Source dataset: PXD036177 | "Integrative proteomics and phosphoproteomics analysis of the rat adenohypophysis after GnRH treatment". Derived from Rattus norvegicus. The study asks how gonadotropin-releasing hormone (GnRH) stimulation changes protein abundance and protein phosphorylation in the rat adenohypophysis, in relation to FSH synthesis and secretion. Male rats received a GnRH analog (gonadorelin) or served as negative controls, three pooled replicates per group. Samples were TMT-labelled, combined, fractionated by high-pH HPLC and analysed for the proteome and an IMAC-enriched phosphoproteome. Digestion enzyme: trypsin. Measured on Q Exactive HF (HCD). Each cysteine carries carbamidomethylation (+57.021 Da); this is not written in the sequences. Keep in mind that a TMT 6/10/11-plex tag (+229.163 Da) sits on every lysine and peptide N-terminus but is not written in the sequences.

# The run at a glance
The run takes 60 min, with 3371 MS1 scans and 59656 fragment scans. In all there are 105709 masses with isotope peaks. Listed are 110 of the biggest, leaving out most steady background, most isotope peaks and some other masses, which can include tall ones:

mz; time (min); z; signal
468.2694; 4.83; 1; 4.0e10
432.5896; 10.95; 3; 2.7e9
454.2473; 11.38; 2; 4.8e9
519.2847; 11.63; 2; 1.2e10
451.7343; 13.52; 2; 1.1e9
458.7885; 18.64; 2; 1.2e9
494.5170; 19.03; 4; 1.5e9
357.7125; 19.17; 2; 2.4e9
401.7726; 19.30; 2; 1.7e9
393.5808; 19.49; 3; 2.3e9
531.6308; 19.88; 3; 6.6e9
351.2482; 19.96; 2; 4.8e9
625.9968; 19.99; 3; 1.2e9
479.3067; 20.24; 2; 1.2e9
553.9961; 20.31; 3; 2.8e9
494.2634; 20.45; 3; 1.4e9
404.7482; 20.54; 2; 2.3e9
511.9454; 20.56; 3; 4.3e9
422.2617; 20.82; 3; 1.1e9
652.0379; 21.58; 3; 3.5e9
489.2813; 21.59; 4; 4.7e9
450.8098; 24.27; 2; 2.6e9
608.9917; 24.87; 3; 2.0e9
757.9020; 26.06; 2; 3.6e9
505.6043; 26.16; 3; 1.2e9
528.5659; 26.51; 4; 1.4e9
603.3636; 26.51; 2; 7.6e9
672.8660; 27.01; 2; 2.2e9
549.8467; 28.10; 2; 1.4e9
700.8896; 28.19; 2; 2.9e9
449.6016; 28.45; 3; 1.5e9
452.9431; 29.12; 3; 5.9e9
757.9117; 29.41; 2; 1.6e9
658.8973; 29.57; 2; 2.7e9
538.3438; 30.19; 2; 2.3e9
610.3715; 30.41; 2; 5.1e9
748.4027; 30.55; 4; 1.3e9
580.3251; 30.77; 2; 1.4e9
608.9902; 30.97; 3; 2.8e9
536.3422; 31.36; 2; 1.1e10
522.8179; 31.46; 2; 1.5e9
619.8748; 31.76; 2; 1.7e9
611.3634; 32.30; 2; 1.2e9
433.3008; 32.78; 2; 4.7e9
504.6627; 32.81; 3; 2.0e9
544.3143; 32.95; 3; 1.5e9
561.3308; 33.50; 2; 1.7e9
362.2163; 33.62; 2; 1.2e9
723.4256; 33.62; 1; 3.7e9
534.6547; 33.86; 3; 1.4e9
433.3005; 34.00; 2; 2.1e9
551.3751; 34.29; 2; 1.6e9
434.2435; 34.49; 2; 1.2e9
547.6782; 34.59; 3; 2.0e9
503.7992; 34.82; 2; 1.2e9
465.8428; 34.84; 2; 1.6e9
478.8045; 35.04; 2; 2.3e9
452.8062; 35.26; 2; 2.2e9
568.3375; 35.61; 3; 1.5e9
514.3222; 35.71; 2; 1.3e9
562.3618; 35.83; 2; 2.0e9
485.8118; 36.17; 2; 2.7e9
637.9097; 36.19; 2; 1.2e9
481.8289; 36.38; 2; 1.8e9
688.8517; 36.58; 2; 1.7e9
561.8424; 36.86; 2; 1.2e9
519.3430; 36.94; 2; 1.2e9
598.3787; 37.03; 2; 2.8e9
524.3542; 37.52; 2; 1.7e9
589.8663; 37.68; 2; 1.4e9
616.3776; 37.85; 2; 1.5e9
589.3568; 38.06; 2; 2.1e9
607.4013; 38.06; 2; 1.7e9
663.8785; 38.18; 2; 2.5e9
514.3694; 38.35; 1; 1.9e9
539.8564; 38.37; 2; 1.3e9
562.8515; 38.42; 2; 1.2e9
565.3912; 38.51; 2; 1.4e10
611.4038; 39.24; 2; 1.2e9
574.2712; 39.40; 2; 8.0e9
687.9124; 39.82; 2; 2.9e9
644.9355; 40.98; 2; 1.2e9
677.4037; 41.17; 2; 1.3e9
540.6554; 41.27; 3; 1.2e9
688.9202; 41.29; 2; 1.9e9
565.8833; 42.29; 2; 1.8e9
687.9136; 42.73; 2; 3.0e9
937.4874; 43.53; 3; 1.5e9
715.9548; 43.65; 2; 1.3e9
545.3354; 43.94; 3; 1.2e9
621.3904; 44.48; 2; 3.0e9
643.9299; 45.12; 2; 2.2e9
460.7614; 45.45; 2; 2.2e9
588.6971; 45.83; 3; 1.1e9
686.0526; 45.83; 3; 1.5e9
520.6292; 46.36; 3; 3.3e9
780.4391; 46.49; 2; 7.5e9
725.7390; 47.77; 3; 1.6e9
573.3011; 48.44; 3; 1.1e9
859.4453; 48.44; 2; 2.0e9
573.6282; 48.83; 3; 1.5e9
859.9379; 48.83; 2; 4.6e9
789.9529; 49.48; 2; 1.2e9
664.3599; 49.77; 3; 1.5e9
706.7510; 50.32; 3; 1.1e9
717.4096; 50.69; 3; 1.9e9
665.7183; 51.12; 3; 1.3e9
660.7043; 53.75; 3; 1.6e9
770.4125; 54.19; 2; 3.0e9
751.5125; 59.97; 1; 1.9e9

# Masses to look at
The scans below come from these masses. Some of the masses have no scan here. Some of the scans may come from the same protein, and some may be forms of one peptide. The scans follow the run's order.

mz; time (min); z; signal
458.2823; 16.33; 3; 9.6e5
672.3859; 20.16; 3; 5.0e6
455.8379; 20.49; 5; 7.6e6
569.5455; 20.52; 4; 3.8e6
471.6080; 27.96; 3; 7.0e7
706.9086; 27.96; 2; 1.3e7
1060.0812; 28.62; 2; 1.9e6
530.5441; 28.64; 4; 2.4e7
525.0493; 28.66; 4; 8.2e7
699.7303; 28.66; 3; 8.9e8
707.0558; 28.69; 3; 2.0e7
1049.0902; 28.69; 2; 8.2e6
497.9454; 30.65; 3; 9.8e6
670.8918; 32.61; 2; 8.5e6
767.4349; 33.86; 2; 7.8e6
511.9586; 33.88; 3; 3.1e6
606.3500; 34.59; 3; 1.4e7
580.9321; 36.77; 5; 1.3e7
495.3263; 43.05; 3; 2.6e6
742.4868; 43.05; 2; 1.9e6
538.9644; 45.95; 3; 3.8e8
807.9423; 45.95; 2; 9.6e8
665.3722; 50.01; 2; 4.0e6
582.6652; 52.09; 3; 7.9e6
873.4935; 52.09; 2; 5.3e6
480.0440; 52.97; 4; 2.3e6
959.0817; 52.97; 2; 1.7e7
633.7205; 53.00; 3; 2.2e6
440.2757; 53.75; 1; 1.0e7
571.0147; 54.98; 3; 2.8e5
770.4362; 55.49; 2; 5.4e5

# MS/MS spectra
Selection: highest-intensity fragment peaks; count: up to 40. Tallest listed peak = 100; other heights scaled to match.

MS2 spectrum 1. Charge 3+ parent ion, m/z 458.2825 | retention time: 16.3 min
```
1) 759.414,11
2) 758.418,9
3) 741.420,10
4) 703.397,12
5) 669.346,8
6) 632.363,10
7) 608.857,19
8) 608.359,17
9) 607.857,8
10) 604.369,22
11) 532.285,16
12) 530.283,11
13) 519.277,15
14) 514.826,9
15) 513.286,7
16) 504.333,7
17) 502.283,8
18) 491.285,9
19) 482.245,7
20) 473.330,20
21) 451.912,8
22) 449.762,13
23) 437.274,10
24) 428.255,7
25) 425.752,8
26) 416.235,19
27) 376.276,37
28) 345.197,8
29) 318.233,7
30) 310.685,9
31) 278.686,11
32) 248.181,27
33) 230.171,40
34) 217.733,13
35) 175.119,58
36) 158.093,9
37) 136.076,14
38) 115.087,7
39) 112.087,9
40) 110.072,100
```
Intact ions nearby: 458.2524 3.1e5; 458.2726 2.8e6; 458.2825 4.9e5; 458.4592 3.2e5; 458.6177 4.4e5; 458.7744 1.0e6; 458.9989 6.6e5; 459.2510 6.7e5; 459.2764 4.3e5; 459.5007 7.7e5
Candidate: DQGLTRPK
ID confidence: 0.90
Competing matches: none close
Peak assignments:
```
1) 759.414,11 unassigned
2) 758.418,9 unassigned
3) 741.420,10 unassigned
4) 703.397,12 unassigned
5) 669.346,8 unassigned
6) 632.363,10 unassigned
7) 608.857,19 unassigned
8) 608.359,17 unassigned
9) 607.857,8 unassigned
10) 604.369,22 unassigned
11) 532.285,16 unassigned
12) 530.283,11 b3
13) 519.277,15 unassigned
14) 514.826,9 y7 2+
15) 513.286,7 unassigned
16) 504.333,7 unassigned
17) 502.283,8 a3
18) 491.285,9 unassigned
19) 482.245,7 unassigned
20) 473.330,20 y2
21) 451.912,8 unassigned
22) 449.762,13 unassigned
23) 437.274,10 unassigned
24) 428.255,7 unassigned
25) 425.752,8 unassigned
26) 416.235,19 unassigned
27) 376.276,37 y1
28) 345.197,8 b1
29) 318.233,7 unassigned
30) 310.685,9 unassigned
31) 278.686,11 unassigned
32) 248.181,27 unassigned
33) 230.171,40 intact tag
34) 217.733,13 unassigned
35) 175.119,58 unassigned
36) 158.093,9 unassigned
37) 136.076,14 unassigned
38) 115.087,7 unassigned
39) 112.087,9 imm. R-NH3
40) 110.072,100 unassigned
```

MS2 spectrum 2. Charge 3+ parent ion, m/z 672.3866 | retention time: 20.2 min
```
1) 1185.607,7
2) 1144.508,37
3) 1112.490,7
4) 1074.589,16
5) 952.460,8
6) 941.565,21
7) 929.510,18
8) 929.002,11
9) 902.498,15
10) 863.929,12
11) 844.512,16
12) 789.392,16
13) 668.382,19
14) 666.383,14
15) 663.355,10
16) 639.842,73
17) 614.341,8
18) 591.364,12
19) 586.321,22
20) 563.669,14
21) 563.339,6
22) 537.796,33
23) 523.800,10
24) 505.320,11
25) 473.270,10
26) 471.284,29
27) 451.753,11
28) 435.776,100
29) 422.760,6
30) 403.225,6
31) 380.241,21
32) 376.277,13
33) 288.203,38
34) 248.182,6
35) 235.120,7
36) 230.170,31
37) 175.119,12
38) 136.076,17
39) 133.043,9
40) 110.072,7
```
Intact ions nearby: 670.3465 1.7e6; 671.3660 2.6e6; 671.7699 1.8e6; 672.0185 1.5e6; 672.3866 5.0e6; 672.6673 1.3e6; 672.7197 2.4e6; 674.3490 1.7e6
Candidate: GKDGEEPPGVSQK
ID confidence: 0.99
Competing matches: none close
Peak assignments:
```
1) 1185.607,7 unassigned
2) 1144.508,37 unassigned
3) 1112.490,7 unassigned
4) 1074.589,16 b6
5) 952.460,8 unassigned
6) 941.565,21 y7
7) 929.510,18 unassigned
8) 929.002,11 unassigned
9) 902.498,15 unassigned
10) 863.929,12 unassigned
11) 844.512,16 y6
12) 789.392,16 unassigned
13) 668.382,19 unassigned
14) 666.383,14 precursor-H2O 3+
15) 663.355,10 b9 2+
16) 639.842,73 unassigned
17) 614.341,8 unassigned
18) 591.364,12 y3
19) 586.321,22 b7 2+
20) 563.669,14 unassigned
21) 563.339,6 unassigned
22) 537.796,33 b6 2+
23) 523.800,10 unassigned
24) 505.320,11 unassigned
25) 473.270,10 b5 2+
26) 471.284,29 y7 2+
27) 451.753,11 unassigned
28) 435.776,100 unassigned
29) 422.760,6 y6 2+
30) 403.225,6 unassigned
31) 380.241,21 b3 2+
32) 376.277,13 y1
33) 288.203,38 unassigned
34) 248.182,6 unassigned
35) 235.120,7 unassigned
36) 230.170,31 intact tag
37) 175.119,12 unassigned
38) 136.076,17 unassigned
39) 133.043,9 unassigned
40) 110.072,7 unassigned
```

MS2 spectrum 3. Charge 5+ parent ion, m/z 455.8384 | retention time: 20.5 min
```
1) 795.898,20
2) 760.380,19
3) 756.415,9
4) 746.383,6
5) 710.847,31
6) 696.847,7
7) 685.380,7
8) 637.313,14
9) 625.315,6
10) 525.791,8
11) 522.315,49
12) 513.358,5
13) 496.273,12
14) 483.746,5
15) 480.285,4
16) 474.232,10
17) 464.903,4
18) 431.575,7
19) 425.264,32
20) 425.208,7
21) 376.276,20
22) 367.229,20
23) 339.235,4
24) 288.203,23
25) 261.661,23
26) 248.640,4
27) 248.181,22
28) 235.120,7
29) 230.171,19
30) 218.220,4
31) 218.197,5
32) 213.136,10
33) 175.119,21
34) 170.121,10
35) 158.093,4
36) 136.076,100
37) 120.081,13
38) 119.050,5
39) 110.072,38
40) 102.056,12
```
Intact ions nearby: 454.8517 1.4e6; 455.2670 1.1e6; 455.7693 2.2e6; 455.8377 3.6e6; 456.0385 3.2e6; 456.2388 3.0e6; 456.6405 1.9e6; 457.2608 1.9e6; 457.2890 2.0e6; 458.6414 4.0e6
Candidate: HEEHERPEFVAYPHLR
ID confidence: 0.99
Competing matches: none close
Peak assignments:
```
1) 795.898,20 b11 2+
2) 760.380,19 b10 2+
3) 756.415,9 y6
4) 746.383,6 unassigned
5) 710.847,31 b9 2+
6) 696.847,7 unassigned
7) 685.380,7 y5
8) 637.313,14 b8 2+
9) 625.315,6 b3
10) 525.791,8 unassigned
11) 522.315,49 y4
12) 513.358,5 unassigned
13) 496.273,12 b2
14) 483.746,5 unassigned
15) 480.285,4 unassigned
16) 474.232,10 b9 3+
17) 464.903,4 unassigned
18) 431.575,7 unassigned
19) 425.264,32 y3
20) 425.208,7 b8 3+
21) 376.276,20 unassigned
22) 367.229,20 b1
23) 339.235,4 a1
24) 288.203,23 y2
25) 261.661,23 y4 2+
26) 248.640,4 b2 2+
27) 248.181,22 unassigned
28) 235.120,7 internal PH
29) 230.171,19 intact tag
30) 218.220,4 unassigned
31) 218.197,5 unassigned
32) 213.136,10 y3 2+
33) 175.119,21 y1
34) 170.121,10 unassigned
35) 158.093,4 y1-NH3
36) 136.076,100 imm. Y
37) 120.081,13 imm. F
38) 119.050,5 unassigned
39) 110.072,38 imm. H
40) 102.056,12 imm. E
```

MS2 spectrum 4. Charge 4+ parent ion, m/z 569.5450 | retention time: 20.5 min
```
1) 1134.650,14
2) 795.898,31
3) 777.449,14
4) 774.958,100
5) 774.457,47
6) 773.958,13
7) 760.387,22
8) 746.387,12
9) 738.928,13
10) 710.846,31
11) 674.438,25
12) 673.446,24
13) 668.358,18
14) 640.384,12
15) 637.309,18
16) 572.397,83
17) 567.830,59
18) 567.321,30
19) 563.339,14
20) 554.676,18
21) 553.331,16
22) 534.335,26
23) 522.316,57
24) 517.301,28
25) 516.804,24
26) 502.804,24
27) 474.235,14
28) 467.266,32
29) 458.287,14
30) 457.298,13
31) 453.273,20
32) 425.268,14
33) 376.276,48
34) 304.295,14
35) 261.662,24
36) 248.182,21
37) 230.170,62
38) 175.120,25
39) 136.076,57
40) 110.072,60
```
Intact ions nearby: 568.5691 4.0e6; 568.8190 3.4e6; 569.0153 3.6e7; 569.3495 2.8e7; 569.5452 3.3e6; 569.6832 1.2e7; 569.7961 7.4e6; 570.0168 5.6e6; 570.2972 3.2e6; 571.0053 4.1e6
Same neutral mass as scan 3, in a different charge state and at about the same time. The peaks in common include scan 3's b9 2+, b9 3+, b10 2+, b11 2+, y1, y3, y4 and y4 2+.
Candidate: HEEHERPEFVAYPHLR
ID confidence: 0.90
Competing matches: none close
Peak assignments:
```
1) 1134.650,14 unassigned
2) 795.898,31 b11 2+
3) 777.449,14 unassigned
4) 774.958,100 unassigned
5) 774.457,47 unassigned
6) 773.958,13 unassigned
7) 760.387,22 b10 2+
8) 746.387,12 unassigned
9) 738.928,13 unassigned
10) 710.846,31 b9 2+
11) 674.438,25 unassigned
12) 673.446,24 unassigned
13) 668.358,18 y5-NH3
14) 640.384,12 unassigned
15) 637.309,18 b8 2+
16) 572.397,83 unassigned
17) 567.830,59 unassigned
18) 567.321,30 unassigned
19) 563.339,14 unassigned
20) 554.676,18 unassigned
21) 553.331,16 unassigned
22) 534.335,26 unassigned
23) 522.316,57 y4
24) 517.301,28 unassigned
25) 516.804,24 unassigned
26) 502.804,24 unassigned
27) 474.235,14 b9 3+
28) 467.266,32 unassigned
29) 458.287,14 unassigned
30) 457.298,13 unassigned
31) 453.273,20 unassigned
32) 425.268,14 y3
33) 376.276,48 unassigned
34) 304.295,14 unassigned
35) 261.662,24 y4 2+
36) 248.182,21 unassigned
37) 230.170,62 intact tag
38) 175.120,25 y1
39) 136.076,57 imm. Y
40) 110.072,60 imm. H
```

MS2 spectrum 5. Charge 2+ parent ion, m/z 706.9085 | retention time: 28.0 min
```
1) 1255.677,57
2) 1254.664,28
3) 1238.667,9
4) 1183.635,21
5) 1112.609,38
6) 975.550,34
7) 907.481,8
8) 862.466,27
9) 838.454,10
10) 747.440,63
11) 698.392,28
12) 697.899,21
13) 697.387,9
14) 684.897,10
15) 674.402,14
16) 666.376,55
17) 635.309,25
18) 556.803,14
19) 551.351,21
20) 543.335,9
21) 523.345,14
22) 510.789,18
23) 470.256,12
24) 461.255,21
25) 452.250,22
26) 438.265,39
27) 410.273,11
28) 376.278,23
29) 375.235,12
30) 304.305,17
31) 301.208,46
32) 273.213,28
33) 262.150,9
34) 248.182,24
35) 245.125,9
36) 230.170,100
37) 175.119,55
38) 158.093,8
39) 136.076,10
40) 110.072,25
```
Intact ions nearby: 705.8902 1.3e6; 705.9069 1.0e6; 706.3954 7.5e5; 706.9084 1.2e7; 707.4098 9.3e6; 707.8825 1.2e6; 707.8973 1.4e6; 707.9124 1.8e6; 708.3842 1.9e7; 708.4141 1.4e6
Candidate: AHLDATTVLSR
ID confidence: 0.99
Competing matches: none close
Peak assignments:
```
1) 1255.677,57 unassigned
2) 1254.664,28 unassigned
3) 1238.667,9 unassigned
4) 1183.635,21 unassigned
5) 1112.609,38 y10
6) 975.550,34 y9
7) 907.481,8 unassigned
8) 862.466,27 y8
9) 838.454,10 b6
10) 747.440,63 y7
11) 698.392,28 precursor-NH3 2+
12) 697.899,21 precursor-H2O 2+
13) 697.387,9 unassigned
14) 684.897,10 unassigned
15) 674.402,14 unassigned
16) 666.376,55 b4
17) 635.309,25 unassigned
18) 556.803,14 y10 2+
19) 551.351,21 b3
20) 543.335,9 unassigned
21) 523.345,14 unassigned
22) 510.789,18 b8-H2O 2+
23) 470.256,12 b7 2+
24) 461.255,21 b7-H2O 2+
25) 452.250,22 unassigned
26) 438.265,39 b2
27) 410.273,11 a2
28) 376.278,23 unassigned
29) 375.235,12 y3
30) 304.305,17 unassigned
31) 301.208,46 b1
32) 273.213,28 a1
33) 262.150,9 y2
34) 248.182,24 unassigned
35) 245.125,9 y2-NH3
36) 230.170,100 intact tag
37) 175.119,55 y1
38) 158.093,8 y1-NH3
39) 136.076,10 unassigned
40) 110.072,25 imm. H
```

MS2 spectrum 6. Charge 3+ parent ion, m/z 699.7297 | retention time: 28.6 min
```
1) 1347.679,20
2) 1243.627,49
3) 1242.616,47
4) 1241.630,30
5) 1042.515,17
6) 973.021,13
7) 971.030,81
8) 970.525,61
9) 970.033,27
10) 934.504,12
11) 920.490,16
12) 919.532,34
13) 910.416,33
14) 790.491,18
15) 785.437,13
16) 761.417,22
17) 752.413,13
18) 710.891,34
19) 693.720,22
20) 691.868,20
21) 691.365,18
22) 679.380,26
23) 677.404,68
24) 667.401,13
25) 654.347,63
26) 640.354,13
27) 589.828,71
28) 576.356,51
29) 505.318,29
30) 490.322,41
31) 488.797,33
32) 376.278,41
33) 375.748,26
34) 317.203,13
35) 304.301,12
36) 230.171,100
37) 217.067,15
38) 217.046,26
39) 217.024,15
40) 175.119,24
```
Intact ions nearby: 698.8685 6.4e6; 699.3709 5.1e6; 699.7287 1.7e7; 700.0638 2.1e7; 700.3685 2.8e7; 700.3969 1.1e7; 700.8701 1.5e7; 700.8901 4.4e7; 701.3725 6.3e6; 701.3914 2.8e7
Candidate: YKPESDELTAEK
ID confidence: 0.99
Competing matches: none close
Peak assignments:
```
1) 1347.679,20 y10
2) 1243.627,49 unassigned
3) 1242.616,47 unassigned
4) 1241.630,30 unassigned
5) 1042.515,17 unassigned
6) 973.021,13 unassigned
7) 971.030,81 unassigned
8) 970.525,61 unassigned
9) 970.033,27 unassigned
10) 934.504,12 unassigned
11) 920.490,16 unassigned
12) 919.532,34 y6
13) 910.416,33 unassigned
14) 790.491,18 y5
15) 785.437,13 unassigned
16) 761.417,22 b9 2+
17) 752.413,13 b9-H2O 2+
18) 710.891,34 b8 2+
19) 693.720,22 precursor-H2O 3+
20) 691.868,20 unassigned
21) 691.365,18 unassigned
22) 679.380,26 unassigned
23) 677.404,68 y4
24) 667.401,13 unassigned
25) 654.347,63 b7 2+
26) 640.354,13 unassigned
27) 589.828,71 b6 2+
28) 576.356,51 y3
29) 505.318,29 y2
30) 490.322,41 unassigned
31) 488.797,33 b4 2+
32) 376.278,41 y1
33) 375.748,26 b2 2+
34) 317.203,13 unassigned
35) 304.301,12 unassigned
36) 230.171,100 intact tag
37) 217.067,15 unassigned
38) 217.046,26 unassigned
39) 217.024,15 unassigned
40) 175.119,24 unassigned
```

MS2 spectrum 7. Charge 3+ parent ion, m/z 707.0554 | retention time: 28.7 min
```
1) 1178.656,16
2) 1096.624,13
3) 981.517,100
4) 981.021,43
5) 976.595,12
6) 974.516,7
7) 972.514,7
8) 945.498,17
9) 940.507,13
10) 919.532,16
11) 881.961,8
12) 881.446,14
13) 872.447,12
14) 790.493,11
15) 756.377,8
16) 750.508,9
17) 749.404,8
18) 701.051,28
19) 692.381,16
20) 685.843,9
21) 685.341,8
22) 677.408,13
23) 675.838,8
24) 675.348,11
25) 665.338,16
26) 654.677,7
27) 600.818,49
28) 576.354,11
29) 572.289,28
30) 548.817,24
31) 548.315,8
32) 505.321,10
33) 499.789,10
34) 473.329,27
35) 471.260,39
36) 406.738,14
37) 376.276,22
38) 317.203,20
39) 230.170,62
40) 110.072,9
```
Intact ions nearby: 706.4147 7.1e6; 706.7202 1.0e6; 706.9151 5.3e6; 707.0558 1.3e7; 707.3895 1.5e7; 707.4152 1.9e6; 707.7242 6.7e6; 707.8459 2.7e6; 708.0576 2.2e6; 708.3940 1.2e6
Compared with scan 6, the neutral mass is about 21.98 Da heavier. The peaks in common include that scan's y1, y2, y3, y4 and y5. Moved by the same mass, divided by the ion's charge: that scan's b7 2+ to 665.338.
Candidate: YKPESDELTAEK and a sodium ion in place of a proton (+21.982 Da), position not fixed by the fragments
ID confidence: 0.90
Competing matches: none close
Peak assignments:
```
1) 1178.656,16 b6
2) 1096.624,13 unassigned
3) 981.517,100 unassigned
4) 981.021,43 unassigned
5) 976.595,12 b4
6) 974.516,7 unassigned
7) 972.514,7 unassigned
8) 945.498,17 unassigned
9) 940.507,13 unassigned
10) 919.532,16 unassigned
11) 881.961,8 unassigned
12) 881.446,14 unassigned
13) 872.447,12 b11 2+
14) 790.493,11 y5
15) 756.377,8 unassigned
16) 750.508,9 unassigned
17) 749.404,8 unassigned
18) 701.051,28 precursor-H2O 3+
19) 692.381,16 unassigned
20) 685.843,9 y10 2+ 13C
21) 685.341,8 y10 2+
22) 677.408,13 y4
23) 675.838,8 unassigned
24) 675.348,11 unassigned
25) 665.338,16 b7 2+
26) 654.677,7 unassigned
27) 600.818,49 unassigned
28) 576.354,11 y3
29) 572.289,28 y8 2+
30) 548.817,24 unassigned
31) 548.315,8 unassigned
32) 505.321,10 y2
33) 499.789,10 unassigned
34) 473.329,27 unassigned
35) 471.260,39 y6 2+
36) 406.738,14 unassigned
37) 376.276,22 y1
38) 317.203,20 unassigned
39) 230.170,62 intact tag
40) 110.072,9 unassigned
```

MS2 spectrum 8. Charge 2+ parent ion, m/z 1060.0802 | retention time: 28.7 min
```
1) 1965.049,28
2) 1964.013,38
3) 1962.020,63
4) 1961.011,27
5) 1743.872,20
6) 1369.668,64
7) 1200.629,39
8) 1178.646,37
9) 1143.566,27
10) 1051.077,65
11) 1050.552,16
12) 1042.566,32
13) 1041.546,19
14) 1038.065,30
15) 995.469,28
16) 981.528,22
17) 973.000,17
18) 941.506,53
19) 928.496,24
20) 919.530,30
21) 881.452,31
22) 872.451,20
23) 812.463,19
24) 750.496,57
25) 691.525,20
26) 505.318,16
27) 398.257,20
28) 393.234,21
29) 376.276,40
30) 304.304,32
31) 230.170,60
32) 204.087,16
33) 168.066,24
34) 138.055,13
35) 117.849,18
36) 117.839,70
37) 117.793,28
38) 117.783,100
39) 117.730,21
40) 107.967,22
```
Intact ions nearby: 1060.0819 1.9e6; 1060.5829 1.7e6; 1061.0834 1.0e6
Same neutral mass as scan 7, at another charge and at about the same time. Shared peaks include scan 7's b6, b11 2+, y1 and y2.
Candidate: YKPESDELTAEK + a sodium ion in place of a proton (+21.982 Da) (site open)
ID confidence: 0.90
Competing matches: none close
Peak assignments:
```
1) 1965.049,28 unassigned
2) 1964.013,38 unassigned
3) 1962.020,63 unassigned
4) 1961.011,27 unassigned
5) 1743.872,20 b11
6) 1369.668,64 y10
7) 1200.629,39 unassigned
8) 1178.646,37 b6
9) 1143.566,27 y8
10) 1051.077,65 precursor-H2O 2+
11) 1050.552,16 unassigned
12) 1042.566,32 unassigned
13) 1041.546,19 unassigned
14) 1038.065,30 unassigned
15) 995.469,28 unassigned
16) 981.528,22 unassigned
17) 973.000,17 unassigned
18) 941.506,53 y6
19) 928.496,24 unassigned
20) 919.530,30 unassigned
21) 881.452,31 unassigned
22) 872.451,20 b11 2+
23) 812.463,19 unassigned
24) 750.496,57 b2
25) 691.525,20 unassigned
26) 505.318,16 y2
27) 398.257,20 unassigned
28) 393.234,21 b1
29) 376.276,40 y1
30) 304.304,32 unassigned
31) 230.170,60 intact tag
32) 204.087,16 unassigned
33) 168.066,24 unassigned
34) 138.055,13 unassigned
35) 117.849,18 unassigned
36) 117.839,70 unassigned
37) 117.793,28 unassigned
38) 117.783,100 unassigned
39) 117.730,21 unassigned
40) 107.967,22 unassigned
```

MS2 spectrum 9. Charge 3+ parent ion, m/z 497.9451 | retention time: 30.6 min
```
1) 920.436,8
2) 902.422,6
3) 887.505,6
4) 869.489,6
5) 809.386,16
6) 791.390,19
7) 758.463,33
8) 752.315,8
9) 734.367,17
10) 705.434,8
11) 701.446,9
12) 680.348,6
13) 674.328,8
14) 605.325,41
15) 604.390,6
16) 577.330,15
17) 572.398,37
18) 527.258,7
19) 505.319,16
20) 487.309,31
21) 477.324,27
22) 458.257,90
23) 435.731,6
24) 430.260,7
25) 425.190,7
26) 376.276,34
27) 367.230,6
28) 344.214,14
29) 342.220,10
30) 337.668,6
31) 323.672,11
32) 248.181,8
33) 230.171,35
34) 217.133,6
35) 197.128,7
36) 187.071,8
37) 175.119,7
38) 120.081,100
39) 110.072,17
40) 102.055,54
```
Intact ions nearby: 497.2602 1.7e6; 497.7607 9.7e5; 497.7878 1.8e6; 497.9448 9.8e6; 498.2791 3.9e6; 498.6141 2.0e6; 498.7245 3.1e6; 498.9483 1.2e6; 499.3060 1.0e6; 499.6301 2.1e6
Candidate: NNFEGEIT(-18.01)K
ID confidence: 0.25
Competing matches: NNFEGE(-18.01)ITK 0.20
Same sequence; the site is what is uncertain.
Peak assignments, taking the likeliest candidate:
```
1) 920.436,8 b6
2) 902.422,6 b6-H2O
3) 887.505,6 y6
4) 869.489,6 y6-H2O
5) 809.386,16 unassigned
6) 791.390,19 b5
7) 758.463,33 y5
8) 752.315,8 unassigned
9) 734.367,17 b4
10) 705.434,8 unassigned
11) 701.446,9 y4
12) 680.348,6 unassigned
13) 674.328,8 unassigned
14) 605.325,41 b3
15) 604.390,6 unassigned
16) 577.330,15 a3
17) 572.398,37 y3
18) 527.258,7 unassigned
19) 505.319,16 unassigned
20) 487.309,31 unassigned
21) 477.324,27 unassigned
22) 458.257,90 b2
23) 435.731,6 unassigned
24) 430.260,7 a2
25) 425.190,7 unassigned
26) 376.276,34 y1
27) 367.230,6 unassigned
28) 344.214,14 b1
29) 342.220,10 y4-H2O 2+
30) 337.668,6 unassigned
31) 323.672,11 unassigned
32) 248.181,8 unassigned
33) 230.171,35 intact tag
34) 217.133,6 unassigned
35) 197.128,7 internal IT(-18.01)
36) 187.071,8 internal EG
37) 175.119,7 unassigned
38) 120.081,100 imm. F
39) 110.072,17 unassigned
40) 102.055,54 imm. E
```

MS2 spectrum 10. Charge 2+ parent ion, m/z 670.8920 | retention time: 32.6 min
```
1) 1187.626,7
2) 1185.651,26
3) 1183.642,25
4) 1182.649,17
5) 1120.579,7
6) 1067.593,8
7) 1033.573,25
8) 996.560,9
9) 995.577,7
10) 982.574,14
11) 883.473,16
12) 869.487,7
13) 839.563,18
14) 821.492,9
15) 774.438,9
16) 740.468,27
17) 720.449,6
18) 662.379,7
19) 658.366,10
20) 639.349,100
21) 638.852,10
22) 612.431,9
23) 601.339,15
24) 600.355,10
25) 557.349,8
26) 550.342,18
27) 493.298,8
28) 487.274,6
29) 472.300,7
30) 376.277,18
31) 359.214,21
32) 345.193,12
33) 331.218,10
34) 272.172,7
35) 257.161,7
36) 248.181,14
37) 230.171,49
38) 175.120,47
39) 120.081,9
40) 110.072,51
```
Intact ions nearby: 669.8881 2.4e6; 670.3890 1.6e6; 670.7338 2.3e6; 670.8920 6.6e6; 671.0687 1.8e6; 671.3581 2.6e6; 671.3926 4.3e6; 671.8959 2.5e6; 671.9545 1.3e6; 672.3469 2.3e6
Candidate: ELEGPQIAVR
ID confidence: 0.99
Competing matches: none close
Peak assignments:
```
1) 1187.626,7 unassigned
2) 1185.651,26 unassigned
3) 1183.642,25 unassigned
4) 1182.649,17 unassigned
5) 1120.579,7 unassigned
6) 1067.593,8 b8
7) 1033.573,25 unassigned
8) 996.560,9 b7
9) 995.577,7 unassigned
10) 982.574,14 y9
11) 883.473,16 b6
12) 869.487,7 y8
13) 839.563,18 unassigned
14) 821.492,9 unassigned
15) 774.438,9 unassigned
16) 740.468,27 unassigned
17) 720.449,6 unassigned
18) 662.379,7 precursor-NH3 2+
19) 658.366,10 b4
20) 639.349,100 unassigned
21) 638.852,10 unassigned
22) 612.431,9 unassigned
23) 601.339,15 b3
24) 600.355,10 unassigned
25) 557.349,8 unassigned
26) 550.342,18 unassigned
27) 493.298,8 unassigned
28) 487.274,6 unassigned
29) 472.300,7 b2
30) 376.277,18 unassigned
31) 359.214,21 b1
32) 345.193,12 unassigned
33) 331.218,10 a1
34) 272.172,7 unassigned
35) 257.161,7 y2-NH3
36) 248.181,14 unassigned
37) 230.171,49 intact tag
38) 175.120,47 y1
39) 120.081,9 unassigned
40) 110.072,51 unassigned
```

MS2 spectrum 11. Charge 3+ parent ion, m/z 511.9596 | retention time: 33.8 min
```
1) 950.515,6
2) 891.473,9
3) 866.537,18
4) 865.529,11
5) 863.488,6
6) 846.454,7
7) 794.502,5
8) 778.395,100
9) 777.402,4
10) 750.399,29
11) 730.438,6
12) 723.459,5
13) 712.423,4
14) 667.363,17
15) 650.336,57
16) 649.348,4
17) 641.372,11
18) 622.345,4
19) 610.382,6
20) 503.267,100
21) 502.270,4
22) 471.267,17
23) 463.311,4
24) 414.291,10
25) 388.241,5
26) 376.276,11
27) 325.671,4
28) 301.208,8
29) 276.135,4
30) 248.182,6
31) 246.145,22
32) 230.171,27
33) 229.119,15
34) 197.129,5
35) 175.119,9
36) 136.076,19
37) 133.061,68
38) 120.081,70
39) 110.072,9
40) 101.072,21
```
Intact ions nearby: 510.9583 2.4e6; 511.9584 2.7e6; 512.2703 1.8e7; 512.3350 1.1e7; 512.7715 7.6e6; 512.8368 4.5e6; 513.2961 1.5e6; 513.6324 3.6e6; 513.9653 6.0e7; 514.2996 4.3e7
Candidate: VGVGTSYGLPQAR
ID confidence: 0.90
Competing matches: none close
Peak assignments:
```
1) 950.515,6 b8
2) 891.473,9 y8
3) 866.537,18 unassigned
4) 865.529,11 unassigned
5) 863.488,6 unassigned
6) 846.454,7 unassigned
7) 794.502,5 unassigned
8) 778.395,100 unassigned
9) 777.402,4 unassigned
10) 750.399,29 unassigned
11) 730.438,6 b6
12) 723.459,5 unassigned
13) 712.423,4 b6-H2O
14) 667.363,17 unassigned
15) 650.336,57 unassigned
16) 649.348,4 unassigned
17) 641.372,11 y6
18) 622.345,4 unassigned
19) 610.382,6 unassigned
20) 503.267,100 unassigned
21) 502.270,4 unassigned
22) 471.267,17 y4
23) 463.311,4 unassigned
24) 414.291,10 unassigned
25) 388.241,5 unassigned
26) 376.276,11 unassigned
27) 325.671,4 unassigned
28) 301.208,8 unassigned
29) 276.135,4 unassigned
30) 248.182,6 unassigned
31) 246.145,22 unassigned
32) 230.171,27 intact tag
33) 229.119,15 unassigned
34) 197.129,5 unassigned
35) 175.119,9 y1
36) 136.076,19 imm. Y
37) 133.061,68 unassigned
38) 120.081,70 unassigned
39) 110.072,9 unassigned
40) 101.072,21 imm. Q
```

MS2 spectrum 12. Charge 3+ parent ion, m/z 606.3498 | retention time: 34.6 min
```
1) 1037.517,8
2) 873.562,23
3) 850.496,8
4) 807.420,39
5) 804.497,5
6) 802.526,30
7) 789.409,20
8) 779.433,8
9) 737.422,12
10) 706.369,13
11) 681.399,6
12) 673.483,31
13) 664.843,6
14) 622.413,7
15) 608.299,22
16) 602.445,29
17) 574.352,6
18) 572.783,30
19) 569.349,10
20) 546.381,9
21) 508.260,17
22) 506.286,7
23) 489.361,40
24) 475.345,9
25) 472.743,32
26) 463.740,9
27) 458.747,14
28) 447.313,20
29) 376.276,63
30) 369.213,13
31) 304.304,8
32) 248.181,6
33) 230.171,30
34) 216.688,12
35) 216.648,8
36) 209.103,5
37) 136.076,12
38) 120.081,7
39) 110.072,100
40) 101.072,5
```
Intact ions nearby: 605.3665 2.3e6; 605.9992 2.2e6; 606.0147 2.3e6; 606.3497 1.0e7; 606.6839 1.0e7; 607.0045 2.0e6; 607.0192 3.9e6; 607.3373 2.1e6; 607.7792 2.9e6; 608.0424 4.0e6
Candidate: NAFGSTHAEALLK
ID confidence: 0.99
Competing matches: none close
Peak assignments:
```
1) 1037.517,8 unassigned
2) 873.562,23 y6
3) 850.496,8 unassigned
4) 807.420,39 b6
5) 804.497,5 unassigned
6) 802.526,30 y5
7) 789.409,20 b6-H2O
8) 779.433,8 unassigned
9) 737.422,12 y12 2+
10) 706.369,13 b5
11) 681.399,6 unassigned
12) 673.483,31 y4
13) 664.843,6 b11 2+
14) 622.413,7 unassigned
15) 608.299,22 b10 2+
16) 602.445,29 y3
17) 574.352,6 unassigned
18) 572.783,30 b9 2+
19) 569.349,10 unassigned
20) 546.381,9 unassigned
21) 508.260,17 b8 2+
22) 506.286,7 unassigned
23) 489.361,40 y2
24) 475.345,9 unassigned
25) 472.743,32 b7 2+
26) 463.740,9 b7-H2O 2+
27) 458.747,14 unassigned
28) 447.313,20 unassigned
29) 376.276,63 y1
30) 369.213,13 unassigned
31) 304.304,8 unassigned
32) 248.181,6 unassigned
33) 230.171,30 intact tag
34) 216.688,12 unassigned
35) 216.648,8 unassigned
36) 209.103,5 internal HA
37) 136.076,12 unassigned
38) 120.081,7 imm. F
39) 110.072,100 imm. H
40) 101.072,5 unassigned
```

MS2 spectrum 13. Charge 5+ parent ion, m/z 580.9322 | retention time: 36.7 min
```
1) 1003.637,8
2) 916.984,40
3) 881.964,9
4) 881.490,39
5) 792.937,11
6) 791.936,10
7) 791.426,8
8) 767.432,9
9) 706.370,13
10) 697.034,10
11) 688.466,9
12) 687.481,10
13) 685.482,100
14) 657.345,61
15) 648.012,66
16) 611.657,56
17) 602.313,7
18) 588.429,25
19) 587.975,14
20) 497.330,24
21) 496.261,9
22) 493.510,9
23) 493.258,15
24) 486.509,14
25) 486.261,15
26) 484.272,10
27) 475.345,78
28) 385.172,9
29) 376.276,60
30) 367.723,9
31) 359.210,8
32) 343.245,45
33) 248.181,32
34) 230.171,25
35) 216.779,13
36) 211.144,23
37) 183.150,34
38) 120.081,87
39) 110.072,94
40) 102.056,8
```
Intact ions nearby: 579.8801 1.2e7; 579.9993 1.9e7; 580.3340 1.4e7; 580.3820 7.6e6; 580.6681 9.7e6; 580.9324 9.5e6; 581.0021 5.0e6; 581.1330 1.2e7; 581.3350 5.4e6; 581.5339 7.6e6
Candidate: unidentified

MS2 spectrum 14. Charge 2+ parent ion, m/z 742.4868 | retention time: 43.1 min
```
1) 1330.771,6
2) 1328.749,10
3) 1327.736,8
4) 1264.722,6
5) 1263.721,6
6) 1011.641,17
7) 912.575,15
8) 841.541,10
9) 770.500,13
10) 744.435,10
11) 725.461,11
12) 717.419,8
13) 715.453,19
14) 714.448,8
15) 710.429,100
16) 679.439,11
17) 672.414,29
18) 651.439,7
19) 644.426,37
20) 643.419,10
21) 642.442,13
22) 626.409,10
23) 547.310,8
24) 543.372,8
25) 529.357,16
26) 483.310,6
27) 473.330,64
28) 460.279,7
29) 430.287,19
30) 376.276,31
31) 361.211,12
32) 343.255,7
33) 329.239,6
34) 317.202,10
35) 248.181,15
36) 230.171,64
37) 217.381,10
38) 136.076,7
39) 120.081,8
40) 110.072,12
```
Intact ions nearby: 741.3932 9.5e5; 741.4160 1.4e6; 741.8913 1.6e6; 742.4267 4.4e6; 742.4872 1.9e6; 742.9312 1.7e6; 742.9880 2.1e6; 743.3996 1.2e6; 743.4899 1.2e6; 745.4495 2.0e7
Candidate: SIVLQAAVPK
ID confidence: 0.99
Competing matches: none close
Peak assignments:
```
1) 1330.771,6 unassigned
2) 1328.749,10 unassigned
3) 1327.736,8 unassigned
4) 1264.722,6 unassigned
5) 1263.721,6 unassigned
6) 1011.641,17 b8
7) 912.575,15 b7
8) 841.541,10 b6
9) 770.500,13 b5
10) 744.435,10 unassigned
11) 725.461,11 unassigned
12) 717.419,8 unassigned
13) 715.453,19 unassigned
14) 714.448,8 unassigned
15) 710.429,100 unassigned
16) 679.439,11 unassigned
17) 672.414,29 unassigned
18) 651.439,7 unassigned
19) 644.426,37 unassigned
20) 643.419,10 unassigned
21) 642.442,13 b4
22) 626.409,10 y4-NH3
23) 547.310,8 unassigned
24) 543.372,8 unassigned
25) 529.357,16 b3
26) 483.310,6 unassigned
27) 473.330,64 y2
28) 460.279,7 unassigned
29) 430.287,19 b2
30) 376.276,31 y1
31) 361.211,12 unassigned
32) 343.255,7 unassigned
33) 329.239,6 unassigned
34) 317.202,10 b1
35) 248.181,15 unassigned
36) 230.171,64 intact tag
37) 217.381,10 unassigned
38) 136.076,7 unassigned
39) 120.081,8 unassigned
40) 110.072,12 unassigned
```

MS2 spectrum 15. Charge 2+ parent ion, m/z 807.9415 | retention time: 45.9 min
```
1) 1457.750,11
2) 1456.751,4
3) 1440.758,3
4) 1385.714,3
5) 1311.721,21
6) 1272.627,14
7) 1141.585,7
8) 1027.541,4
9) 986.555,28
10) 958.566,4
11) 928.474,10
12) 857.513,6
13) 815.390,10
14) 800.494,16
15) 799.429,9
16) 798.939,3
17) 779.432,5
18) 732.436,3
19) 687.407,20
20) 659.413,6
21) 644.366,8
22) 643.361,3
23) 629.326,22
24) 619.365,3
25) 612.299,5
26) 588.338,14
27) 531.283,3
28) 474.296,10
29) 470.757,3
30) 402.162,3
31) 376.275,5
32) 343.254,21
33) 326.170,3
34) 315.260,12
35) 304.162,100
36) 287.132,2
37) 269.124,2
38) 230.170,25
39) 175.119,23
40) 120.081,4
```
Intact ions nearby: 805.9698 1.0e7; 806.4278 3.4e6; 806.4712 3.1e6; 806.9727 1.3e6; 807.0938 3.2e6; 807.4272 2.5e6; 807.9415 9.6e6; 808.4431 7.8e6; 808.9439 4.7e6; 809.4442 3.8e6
Candidate: IMNVIGEPIDER
ID confidence: 0.99
Competing matches: none close
Peak assignments:
```
1) 1457.750,11 unassigned
2) 1456.751,4 unassigned
3) 1440.758,3 b11
4) 1385.714,3 unassigned
5) 1311.721,21 b10
6) 1272.627,14 y11
7) 1141.585,7 y10
8) 1027.541,4 y9
9) 986.555,28 b7
10) 958.566,4 a7
11) 928.474,10 y8
12) 857.513,6 b6
13) 815.390,10 y7
14) 800.494,16 b5
15) 799.429,9 precursor-NH3 2+
16) 798.939,3 precursor-H2O 2+
17) 779.432,5 unassigned
18) 732.436,3 unassigned
19) 687.407,20 b4
20) 659.413,6 a4
21) 644.366,8 unassigned
22) 643.361,3 unassigned
23) 629.326,22 y5
24) 619.365,3 unassigned
25) 612.299,5 y5-NH3
26) 588.338,14 b3
27) 531.283,3 unassigned
28) 474.296,10 b2
29) 470.757,3 unassigned
30) 402.162,3 y3-NH3
31) 376.275,5 unassigned
32) 343.254,21 b1
33) 326.170,3 internal PID
34) 315.260,12 a1
35) 304.162,100 y2
36) 287.132,2 y2-NH3
37) 269.124,2 unassigned
38) 230.170,25 intact tag
39) 175.119,23 y1
40) 120.081,4 unassigned
```

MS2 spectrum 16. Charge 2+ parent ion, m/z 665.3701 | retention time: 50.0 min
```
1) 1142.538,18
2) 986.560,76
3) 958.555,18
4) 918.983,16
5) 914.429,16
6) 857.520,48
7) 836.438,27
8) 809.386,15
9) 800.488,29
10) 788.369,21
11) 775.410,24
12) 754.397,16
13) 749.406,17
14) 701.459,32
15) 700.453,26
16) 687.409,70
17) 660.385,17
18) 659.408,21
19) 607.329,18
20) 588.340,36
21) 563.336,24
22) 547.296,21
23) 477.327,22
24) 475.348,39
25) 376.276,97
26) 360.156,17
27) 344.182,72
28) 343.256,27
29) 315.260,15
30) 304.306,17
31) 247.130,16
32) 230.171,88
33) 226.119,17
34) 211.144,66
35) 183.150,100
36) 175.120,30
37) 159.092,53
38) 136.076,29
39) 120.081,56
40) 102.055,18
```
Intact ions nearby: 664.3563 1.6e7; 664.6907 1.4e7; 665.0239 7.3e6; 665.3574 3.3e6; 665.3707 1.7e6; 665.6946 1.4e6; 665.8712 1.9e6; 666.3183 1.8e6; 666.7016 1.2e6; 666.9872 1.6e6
Relative to scan 15, the neutral mass is about 285.14 Da lighter. Shared peaks include that scan's b1, b3, b4, b5, b6 and b7. Moved by the same mass: scan 15's y5 to 344.182 (y3 here).
Candidate: IMNVIGEPID
ID confidence: 0.99
Competing matches: none close
Peak assignments:
```
1) 1142.538,18 unassigned
2) 986.560,76 b7
3) 958.555,18 unassigned
4) 918.983,16 unassigned
5) 914.429,16 unassigned
6) 857.520,48 b6
7) 836.438,27 unassigned
8) 809.386,15 unassigned
9) 800.488,29 b5
10) 788.369,21 unassigned
11) 775.410,24 unassigned
12) 754.397,16 unassigned
13) 749.406,17 unassigned
14) 701.459,32 unassigned
15) 700.453,26 unassigned
16) 687.409,70 b4
17) 660.385,17 unassigned
18) 659.408,21 unassigned
19) 607.329,18 unassigned
20) 588.340,36 b3
21) 563.336,24 unassigned
22) 547.296,21 unassigned
23) 477.327,22 unassigned
24) 475.348,39 unassigned
25) 376.276,97 unassigned
26) 360.156,17 unassigned
27) 344.182,72 y3
28) 343.256,27 b1
29) 315.260,15 a1
30) 304.306,17 unassigned
31) 247.130,16 y2
32) 230.171,88 intact tag
33) 226.119,17 unassigned
34) 211.144,66 unassigned
35) 183.150,100 unassigned
36) 175.120,30 unassigned
37) 159.092,53 unassigned
38) 136.076,29 unassigned
39) 120.081,56 unassigned
40) 102.055,18 imm. E
```

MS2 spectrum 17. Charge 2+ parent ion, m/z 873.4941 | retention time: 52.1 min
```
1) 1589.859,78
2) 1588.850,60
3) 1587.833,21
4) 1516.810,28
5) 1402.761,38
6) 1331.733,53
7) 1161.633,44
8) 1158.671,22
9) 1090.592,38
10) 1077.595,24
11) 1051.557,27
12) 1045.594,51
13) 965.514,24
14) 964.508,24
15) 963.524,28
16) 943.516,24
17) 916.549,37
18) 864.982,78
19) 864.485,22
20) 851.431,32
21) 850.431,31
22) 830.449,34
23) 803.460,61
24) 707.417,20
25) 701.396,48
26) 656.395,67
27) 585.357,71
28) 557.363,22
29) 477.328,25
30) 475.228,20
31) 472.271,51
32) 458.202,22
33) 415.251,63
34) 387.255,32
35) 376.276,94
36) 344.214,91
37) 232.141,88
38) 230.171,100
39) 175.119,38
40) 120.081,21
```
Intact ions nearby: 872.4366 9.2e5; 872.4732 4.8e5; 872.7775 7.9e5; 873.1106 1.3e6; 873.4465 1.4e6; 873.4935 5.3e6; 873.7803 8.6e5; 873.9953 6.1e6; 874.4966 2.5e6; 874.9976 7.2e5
Candidate: NAGLAFIELINEGR
ID confidence: 0.99
Competing matches: none close
Peak assignments:
```
1) 1589.859,78 unassigned
2) 1588.850,60 unassigned
3) 1587.833,21 unassigned
4) 1516.810,28 unassigned
5) 1402.761,38 y13
6) 1331.733,53 y12
7) 1161.633,44 y10
8) 1158.671,22 b9
9) 1090.592,38 y9
10) 1077.595,24 unassigned
11) 1051.557,27 unassigned
12) 1045.594,51 b8
13) 965.514,24 unassigned
14) 964.508,24 unassigned
15) 963.524,28 unassigned
16) 943.516,24 y8
17) 916.549,37 b7
18) 864.982,78 precursor-NH3 2+
19) 864.485,22 precursor-H2O 2+
20) 851.431,32 unassigned
21) 850.431,31 unassigned
22) 830.449,34 y7
23) 803.460,61 b6
24) 707.417,20 unassigned
25) 701.396,48 y6
26) 656.395,67 b5
27) 585.357,71 b4
28) 557.363,22 a4
29) 477.328,25 unassigned
30) 475.228,20 y4
31) 472.271,51 b3
32) 458.202,22 y4-NH3
33) 415.251,63 b2
34) 387.255,32 a2
35) 376.276,94 unassigned
36) 344.214,91 b1
37) 232.141,88 y2
38) 230.171,100 intact tag
39) 175.119,38 y1
40) 120.081,21 imm. F
```

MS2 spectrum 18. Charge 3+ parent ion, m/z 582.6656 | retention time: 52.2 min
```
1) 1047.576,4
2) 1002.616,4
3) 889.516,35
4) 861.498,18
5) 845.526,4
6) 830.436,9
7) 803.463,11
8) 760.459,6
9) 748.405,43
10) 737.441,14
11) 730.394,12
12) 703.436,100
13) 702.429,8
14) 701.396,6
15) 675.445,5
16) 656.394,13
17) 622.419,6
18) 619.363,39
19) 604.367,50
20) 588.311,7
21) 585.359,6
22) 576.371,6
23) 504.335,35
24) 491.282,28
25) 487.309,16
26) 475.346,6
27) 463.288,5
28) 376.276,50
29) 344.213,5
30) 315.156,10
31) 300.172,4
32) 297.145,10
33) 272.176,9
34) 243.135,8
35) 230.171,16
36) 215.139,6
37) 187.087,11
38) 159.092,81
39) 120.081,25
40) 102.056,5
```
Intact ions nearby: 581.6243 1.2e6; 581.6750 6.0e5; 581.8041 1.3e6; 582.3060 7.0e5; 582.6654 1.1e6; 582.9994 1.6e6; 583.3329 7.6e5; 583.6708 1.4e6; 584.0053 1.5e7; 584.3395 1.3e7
Same neutral mass as scan 17, at another charge and at about the same time. Shared peaks include that scan's b1, b4, b5, b6, y6 and y7.
Candidate: NAGLAFIELINEGR
ID confidence: 0.90
Competing matches: none close
Peak assignments:
```
1) 1047.576,4 unassigned
2) 1002.616,4 unassigned
3) 889.516,35 unassigned
4) 861.498,18 unassigned
5) 845.526,4 unassigned
6) 830.436,9 y7
7) 803.463,11 b6
8) 760.459,6 unassigned
9) 748.405,43 unassigned
10) 737.441,14 unassigned
11) 730.394,12 unassigned
12) 703.436,100 unassigned
13) 702.429,8 unassigned
14) 701.396,6 y6
15) 675.445,5 unassigned
16) 656.394,13 b5
17) 622.419,6 unassigned
18) 619.363,39 unassigned
19) 604.367,50 unassigned
20) 588.311,7 y5
21) 585.359,6 b4
22) 576.371,6 unassigned
23) 504.335,35 unassigned
24) 491.282,28 unassigned
25) 487.309,16 unassigned
26) 475.346,6 unassigned
27) 463.288,5 unassigned
28) 376.276,50 unassigned
29) 344.213,5 b1
30) 315.156,10 unassigned
31) 300.172,4 unassigned
32) 297.145,10 unassigned
33) 272.176,9 unassigned
34) 243.135,8 unassigned
35) 230.171,16 intact tag
36) 215.139,6 unassigned
37) 187.087,11 unassigned
38) 159.092,81 unassigned
39) 120.081,25 imm. F
40) 102.056,5 imm. E
```

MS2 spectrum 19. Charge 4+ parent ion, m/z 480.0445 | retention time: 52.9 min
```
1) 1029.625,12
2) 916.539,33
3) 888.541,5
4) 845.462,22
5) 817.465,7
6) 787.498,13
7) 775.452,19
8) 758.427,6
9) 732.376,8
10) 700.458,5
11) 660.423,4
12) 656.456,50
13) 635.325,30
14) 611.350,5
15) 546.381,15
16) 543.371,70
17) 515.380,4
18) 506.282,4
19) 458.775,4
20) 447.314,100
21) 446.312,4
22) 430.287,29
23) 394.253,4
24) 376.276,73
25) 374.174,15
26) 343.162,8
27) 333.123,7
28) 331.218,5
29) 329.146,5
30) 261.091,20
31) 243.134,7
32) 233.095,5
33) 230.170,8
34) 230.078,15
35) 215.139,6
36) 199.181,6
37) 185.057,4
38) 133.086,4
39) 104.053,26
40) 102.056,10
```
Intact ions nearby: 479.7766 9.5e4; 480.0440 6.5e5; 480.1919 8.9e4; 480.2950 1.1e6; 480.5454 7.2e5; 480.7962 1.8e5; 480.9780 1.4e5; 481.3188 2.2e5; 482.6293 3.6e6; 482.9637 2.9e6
Candidate: TVLIMELIN(+0.98)NVAK
ID confidence: 0.85
Competing matches: TVLIMELINN(+0.98)VAK 0.15
Same sequence; the site is what is uncertain.
Peak assignments, taking the likeliest candidate:
```
1) 1029.625,12 b7
2) 916.539,33 b6
3) 888.541,5 y6
4) 845.462,22 unassigned
5) 817.465,7 unassigned
6) 787.498,13 b5
7) 775.452,19 y5
8) 758.427,6 y5-NH3
9) 732.376,8 unassigned
10) 700.458,5 unassigned
11) 660.423,4 y4
12) 656.456,50 b4
13) 635.325,30 unassigned
14) 611.350,5 unassigned
15) 546.381,15 y3
16) 543.371,70 b3
17) 515.380,4 a3
18) 506.282,4 unassigned
19) 458.775,4 unassigned
20) 447.314,100 y2
21) 446.312,4 unassigned
22) 430.287,29 b2
23) 394.253,4 unassigned
24) 376.276,73 y1
25) 374.174,15 internal IME
26) 343.162,8 internal IN(+0.98)N
27) 333.123,7 unassigned
28) 331.218,5 b1
29) 329.146,5 internal N(+0.98)NV
30) 261.091,20 internal ME
31) 243.134,7 internal EL
32) 233.095,5 internal ME-CO
33) 230.170,8 intact tag
34) 230.078,15 internal N(+0.98)N
35) 215.139,6 internal EL-CO
36) 199.181,6 unassigned
37) 185.057,4 unassigned
38) 133.086,4 unassigned
39) 104.053,26 imm. M
40) 102.056,10 imm. E
```

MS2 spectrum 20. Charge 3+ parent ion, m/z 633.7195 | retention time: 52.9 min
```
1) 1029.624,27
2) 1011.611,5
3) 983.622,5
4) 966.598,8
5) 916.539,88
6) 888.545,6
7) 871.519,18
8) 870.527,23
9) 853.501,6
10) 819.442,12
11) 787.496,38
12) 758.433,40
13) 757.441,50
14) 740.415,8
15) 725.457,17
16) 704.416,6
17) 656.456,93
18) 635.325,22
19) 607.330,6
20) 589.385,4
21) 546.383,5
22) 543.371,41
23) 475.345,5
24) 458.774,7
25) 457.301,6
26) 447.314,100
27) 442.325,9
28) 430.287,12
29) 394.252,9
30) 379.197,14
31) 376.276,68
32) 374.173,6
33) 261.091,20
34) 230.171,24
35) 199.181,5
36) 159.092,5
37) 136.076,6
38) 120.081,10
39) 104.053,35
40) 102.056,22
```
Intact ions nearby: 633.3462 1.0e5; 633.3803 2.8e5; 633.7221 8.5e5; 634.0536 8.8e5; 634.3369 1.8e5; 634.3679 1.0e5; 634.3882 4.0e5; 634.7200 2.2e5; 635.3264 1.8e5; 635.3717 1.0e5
Candidate: TVLIMELINN(-17.03)VAK
ID confidence: 0.35
Competing matches: TVLIMELIN(-17.03)NVAK 0.35
Same sequence; the site is what is uncertain.
Peak assignments, taking the likeliest candidate:
```
1) 1029.624,27 b7
2) 1011.611,5 b7-H2O
3) 983.622,5 unassigned
4) 966.598,8 unassigned
5) 916.539,88 b6
6) 888.545,6 a6
7) 871.519,18 unassigned
8) 870.527,23 y6
9) 853.501,6 y6-NH3
10) 819.442,12 unassigned
11) 787.496,38 b5
12) 758.433,40 unassigned
13) 757.441,50 y5
14) 740.415,8 y5-NH3
15) 725.457,17 unassigned
16) 704.416,6 unassigned
17) 656.456,93 b4
18) 635.325,22 unassigned
19) 607.330,6 unassigned
20) 589.385,4 unassigned
21) 546.383,5 y3
22) 543.371,41 b3
23) 475.345,5 unassigned
24) 458.774,7 unassigned
25) 457.301,6 unassigned
26) 447.314,100 y2
27) 442.325,9 unassigned
28) 430.287,12 b2
29) 394.252,9 unassigned
30) 379.197,14 unassigned
31) 376.276,68 y1
32) 374.173,6 internal IME
33) 261.091,20 internal ME
34) 230.171,24 intact tag
35) 199.181,5 unassigned
36) 159.092,5 unassigned
37) 136.076,6 unassigned
38) 120.081,10 unassigned
39) 104.053,35 imm. M
40) 102.056,22 imm. E
```

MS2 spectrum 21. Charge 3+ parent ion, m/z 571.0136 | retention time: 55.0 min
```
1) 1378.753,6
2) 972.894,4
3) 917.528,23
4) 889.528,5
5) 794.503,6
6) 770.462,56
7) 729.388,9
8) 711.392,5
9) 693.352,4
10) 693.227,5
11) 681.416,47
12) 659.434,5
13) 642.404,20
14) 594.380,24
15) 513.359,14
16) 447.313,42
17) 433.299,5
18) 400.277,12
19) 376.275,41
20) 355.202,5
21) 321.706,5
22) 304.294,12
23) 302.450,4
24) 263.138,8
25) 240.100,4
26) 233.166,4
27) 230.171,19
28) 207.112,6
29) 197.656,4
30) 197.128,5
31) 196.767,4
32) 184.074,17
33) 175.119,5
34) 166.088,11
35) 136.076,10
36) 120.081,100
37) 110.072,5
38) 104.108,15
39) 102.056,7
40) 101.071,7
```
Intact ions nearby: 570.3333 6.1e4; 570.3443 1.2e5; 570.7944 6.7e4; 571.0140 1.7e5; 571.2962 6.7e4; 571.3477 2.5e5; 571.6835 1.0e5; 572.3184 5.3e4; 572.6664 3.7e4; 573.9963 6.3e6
Candidate: AVLEQFLSFAK
ID confidence: 0.99
Competing matches: none close
Peak assignments:
```
1) 1378.753,6 unassigned
2) 972.894,4 unassigned
3) 917.528,23 b6
4) 889.528,5 unassigned
5) 794.503,6 y5
6) 770.462,56 b5
7) 729.388,9 unassigned
8) 711.392,5 unassigned
9) 693.352,4 unassigned
10) 693.227,5 unassigned
11) 681.416,47 y4
12) 659.434,5 unassigned
13) 642.404,20 b4
14) 594.380,24 y3
15) 513.359,14 b3
16) 447.313,42 y2
17) 433.299,5 unassigned
18) 400.277,12 b2
19) 376.275,41 y1
20) 355.202,5 unassigned
21) 321.706,5 unassigned
22) 304.294,12 unassigned
23) 302.450,4 unassigned
24) 263.138,8 unassigned
25) 240.100,4 unassigned
26) 233.166,4 unassigned
27) 230.171,19 intact tag
28) 207.112,6 unassigned
29) 197.656,4 unassigned
30) 197.128,5 unassigned
31) 196.767,4 unassigned
32) 184.074,17 unassigned
33) 175.119,5 unassigned
34) 166.088,11 unassigned
35) 136.076,10 unassigned
36) 120.081,100 imm. F
37) 110.072,5 unassigned
38) 104.108,15 unassigned
39) 102.056,7 imm. E
40) 101.071,7 imm. Q
```

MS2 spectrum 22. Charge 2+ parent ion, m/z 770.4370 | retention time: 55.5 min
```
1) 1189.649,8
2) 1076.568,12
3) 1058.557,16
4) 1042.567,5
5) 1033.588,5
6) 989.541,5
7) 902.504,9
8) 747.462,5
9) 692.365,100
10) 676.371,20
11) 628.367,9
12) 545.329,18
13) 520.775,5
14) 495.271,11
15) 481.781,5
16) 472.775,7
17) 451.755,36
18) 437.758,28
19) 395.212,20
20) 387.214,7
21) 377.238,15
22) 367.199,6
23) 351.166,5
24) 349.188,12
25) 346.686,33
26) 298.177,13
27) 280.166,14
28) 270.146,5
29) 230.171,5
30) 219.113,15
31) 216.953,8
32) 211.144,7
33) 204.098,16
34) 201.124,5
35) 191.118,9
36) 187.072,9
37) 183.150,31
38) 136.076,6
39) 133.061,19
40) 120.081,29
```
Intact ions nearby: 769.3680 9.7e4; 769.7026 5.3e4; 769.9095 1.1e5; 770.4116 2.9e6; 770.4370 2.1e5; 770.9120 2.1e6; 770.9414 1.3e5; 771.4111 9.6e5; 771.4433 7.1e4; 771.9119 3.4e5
Candidate: YLLQNTALEVF
ID confidence: 0.50
Competing matches: none close
Peak assignments:
```
1) 1189.649,8 unassigned
2) 1076.568,12 unassigned
3) 1058.557,16 unassigned
4) 1042.567,5 unassigned
5) 1033.588,5 b7
6) 989.541,5 unassigned
7) 902.504,9 unassigned
8) 747.462,5 b4
9) 692.365,100 unassigned
10) 676.371,20 unassigned
11) 628.367,9 unassigned
12) 545.329,18 unassigned
13) 520.775,5 unassigned
14) 495.271,11 unassigned
15) 481.781,5 unassigned
16) 472.775,7 unassigned
17) 451.755,36 unassigned
18) 437.758,28 unassigned
19) 395.212,20 unassigned
20) 387.214,7 unassigned
21) 377.238,15 unassigned
22) 367.199,6 unassigned
23) 351.166,5 unassigned
24) 349.188,12 unassigned
25) 346.686,33 unassigned
26) 298.177,13 unassigned
27) 280.166,14 unassigned
28) 270.146,5 unassigned
29) 230.171,5 intact tag
30) 219.113,15 unassigned
31) 216.953,8 unassigned
32) 211.144,7 unassigned
33) 204.098,16 unassigned
34) 201.124,5 unassigned
35) 191.118,9 unassigned
36) 187.072,9 unassigned
37) 183.150,31 unassigned
38) 136.076,6 imm. Y
39) 133.061,19 unassigned
40) 120.081,29 imm. F
```

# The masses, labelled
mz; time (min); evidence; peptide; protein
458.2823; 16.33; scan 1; DQGLTRPK; Utp25
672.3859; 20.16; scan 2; GKDGEEPPGVSQK; Utp25
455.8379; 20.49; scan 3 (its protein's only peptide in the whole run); HEEHERPEFVAYPHLR; Cox6a1 (rests on one peptide)
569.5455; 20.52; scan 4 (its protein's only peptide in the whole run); HEEHERPEFVAYPHLR; Cox6a1 (rests on one peptide)
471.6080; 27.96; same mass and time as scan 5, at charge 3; AHLDATTVLSR; Atp5f1b
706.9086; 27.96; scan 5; AHLDATTVLSR; Atp5f1b
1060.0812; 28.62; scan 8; YKPESDELTAEK with a sodium ion in place of a proton (+21.982 Da) (unlocalised); P4hb
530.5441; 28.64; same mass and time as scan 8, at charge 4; YKPESDELTAEK with a sodium ion in place of a proton (+21.982 Da); the site is not settled; P4hb
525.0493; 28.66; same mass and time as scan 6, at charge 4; YKPESDELTAEK; P4hb
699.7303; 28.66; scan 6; YKPESDELTAEK; P4hb
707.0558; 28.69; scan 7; YKPESDELTAEK + a sodium ion in place of a proton (+21.982 Da) (site open); P4hb
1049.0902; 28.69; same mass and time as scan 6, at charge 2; YKPESDELTAEK; P4hb
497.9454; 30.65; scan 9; NNFEGEIT(-18.01)K (only a guess); P4hb, if the peptide is right
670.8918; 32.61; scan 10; ELEGPQIAVR; Gga3
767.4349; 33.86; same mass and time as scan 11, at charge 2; VGVGTSYGLPQAR; Nbea
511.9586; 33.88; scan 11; VGVGTSYGLPQAR; Nbea
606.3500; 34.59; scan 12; NAFGSTHAEALLK; Nbea
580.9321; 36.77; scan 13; unknown; -
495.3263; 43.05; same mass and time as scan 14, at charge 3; SIVLQAAVPK; Gga3
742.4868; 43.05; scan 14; SIVLQAAVPK; Gga3
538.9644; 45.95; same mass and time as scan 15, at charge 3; IMNVIGEPIDER; Atp5f1b
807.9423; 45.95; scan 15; IMNVIGEPIDER; Atp5f1b
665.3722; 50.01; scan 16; IMNVIGEPID; Atp5f1b
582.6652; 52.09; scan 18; NAGLAFIELINEGR; Nbea
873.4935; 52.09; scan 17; NAGLAFIELINEGR; Nbea
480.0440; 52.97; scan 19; TVLIMELIN(+0.98)NVAK (site uncertain); Atp5f1b
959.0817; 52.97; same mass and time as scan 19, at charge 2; TVLIMELIN(+0.98)NVAK (site uncertain); Atp5f1b
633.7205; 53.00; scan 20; TVLIMELINN(-17.03)VAK (only a guess); Atp5f1b, if the peptide is right
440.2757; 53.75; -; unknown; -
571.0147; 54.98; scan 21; AVLEQFLSFAK; Nbea
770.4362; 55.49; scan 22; YLLQNTALEVF (uncertain); Nbea, if the peptide is right

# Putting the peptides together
- Scans 1 and 2: 2 peptides of U3 small nucleolar RNA-associated protein 25 homolog (Utp25, Q5M9G7). These scans cover residues 145-157 and 354-361 of its 763 residues.
- Scans 5, 15, 16 and 19: 4 peptides of ATP synthase F(1) complex catalytic subunit beta, mitochondrial (Atp5f1b, P10719). These scans cover residues 144-155, 213-225 and 377-387 of its 529 residues. Scan 20 may belong here too.
- Scans 10 and 14: 2 peptides of ADP-ribosylation factor-binding protein GGA3 (Gga3, A0A0G2JV04). These scans cover residues 39-48 and 645-654 of its 727 residues.
- Scans 11, 12, 17, 18 and 21: 4 peptides of Neurobeachin (Nbea, A0A8I6AP41). These scans cover residues 561-571, 1944-1957, 2073-2085 and 2246-2258 of its 2956 residues. Scan 22 may belong here too.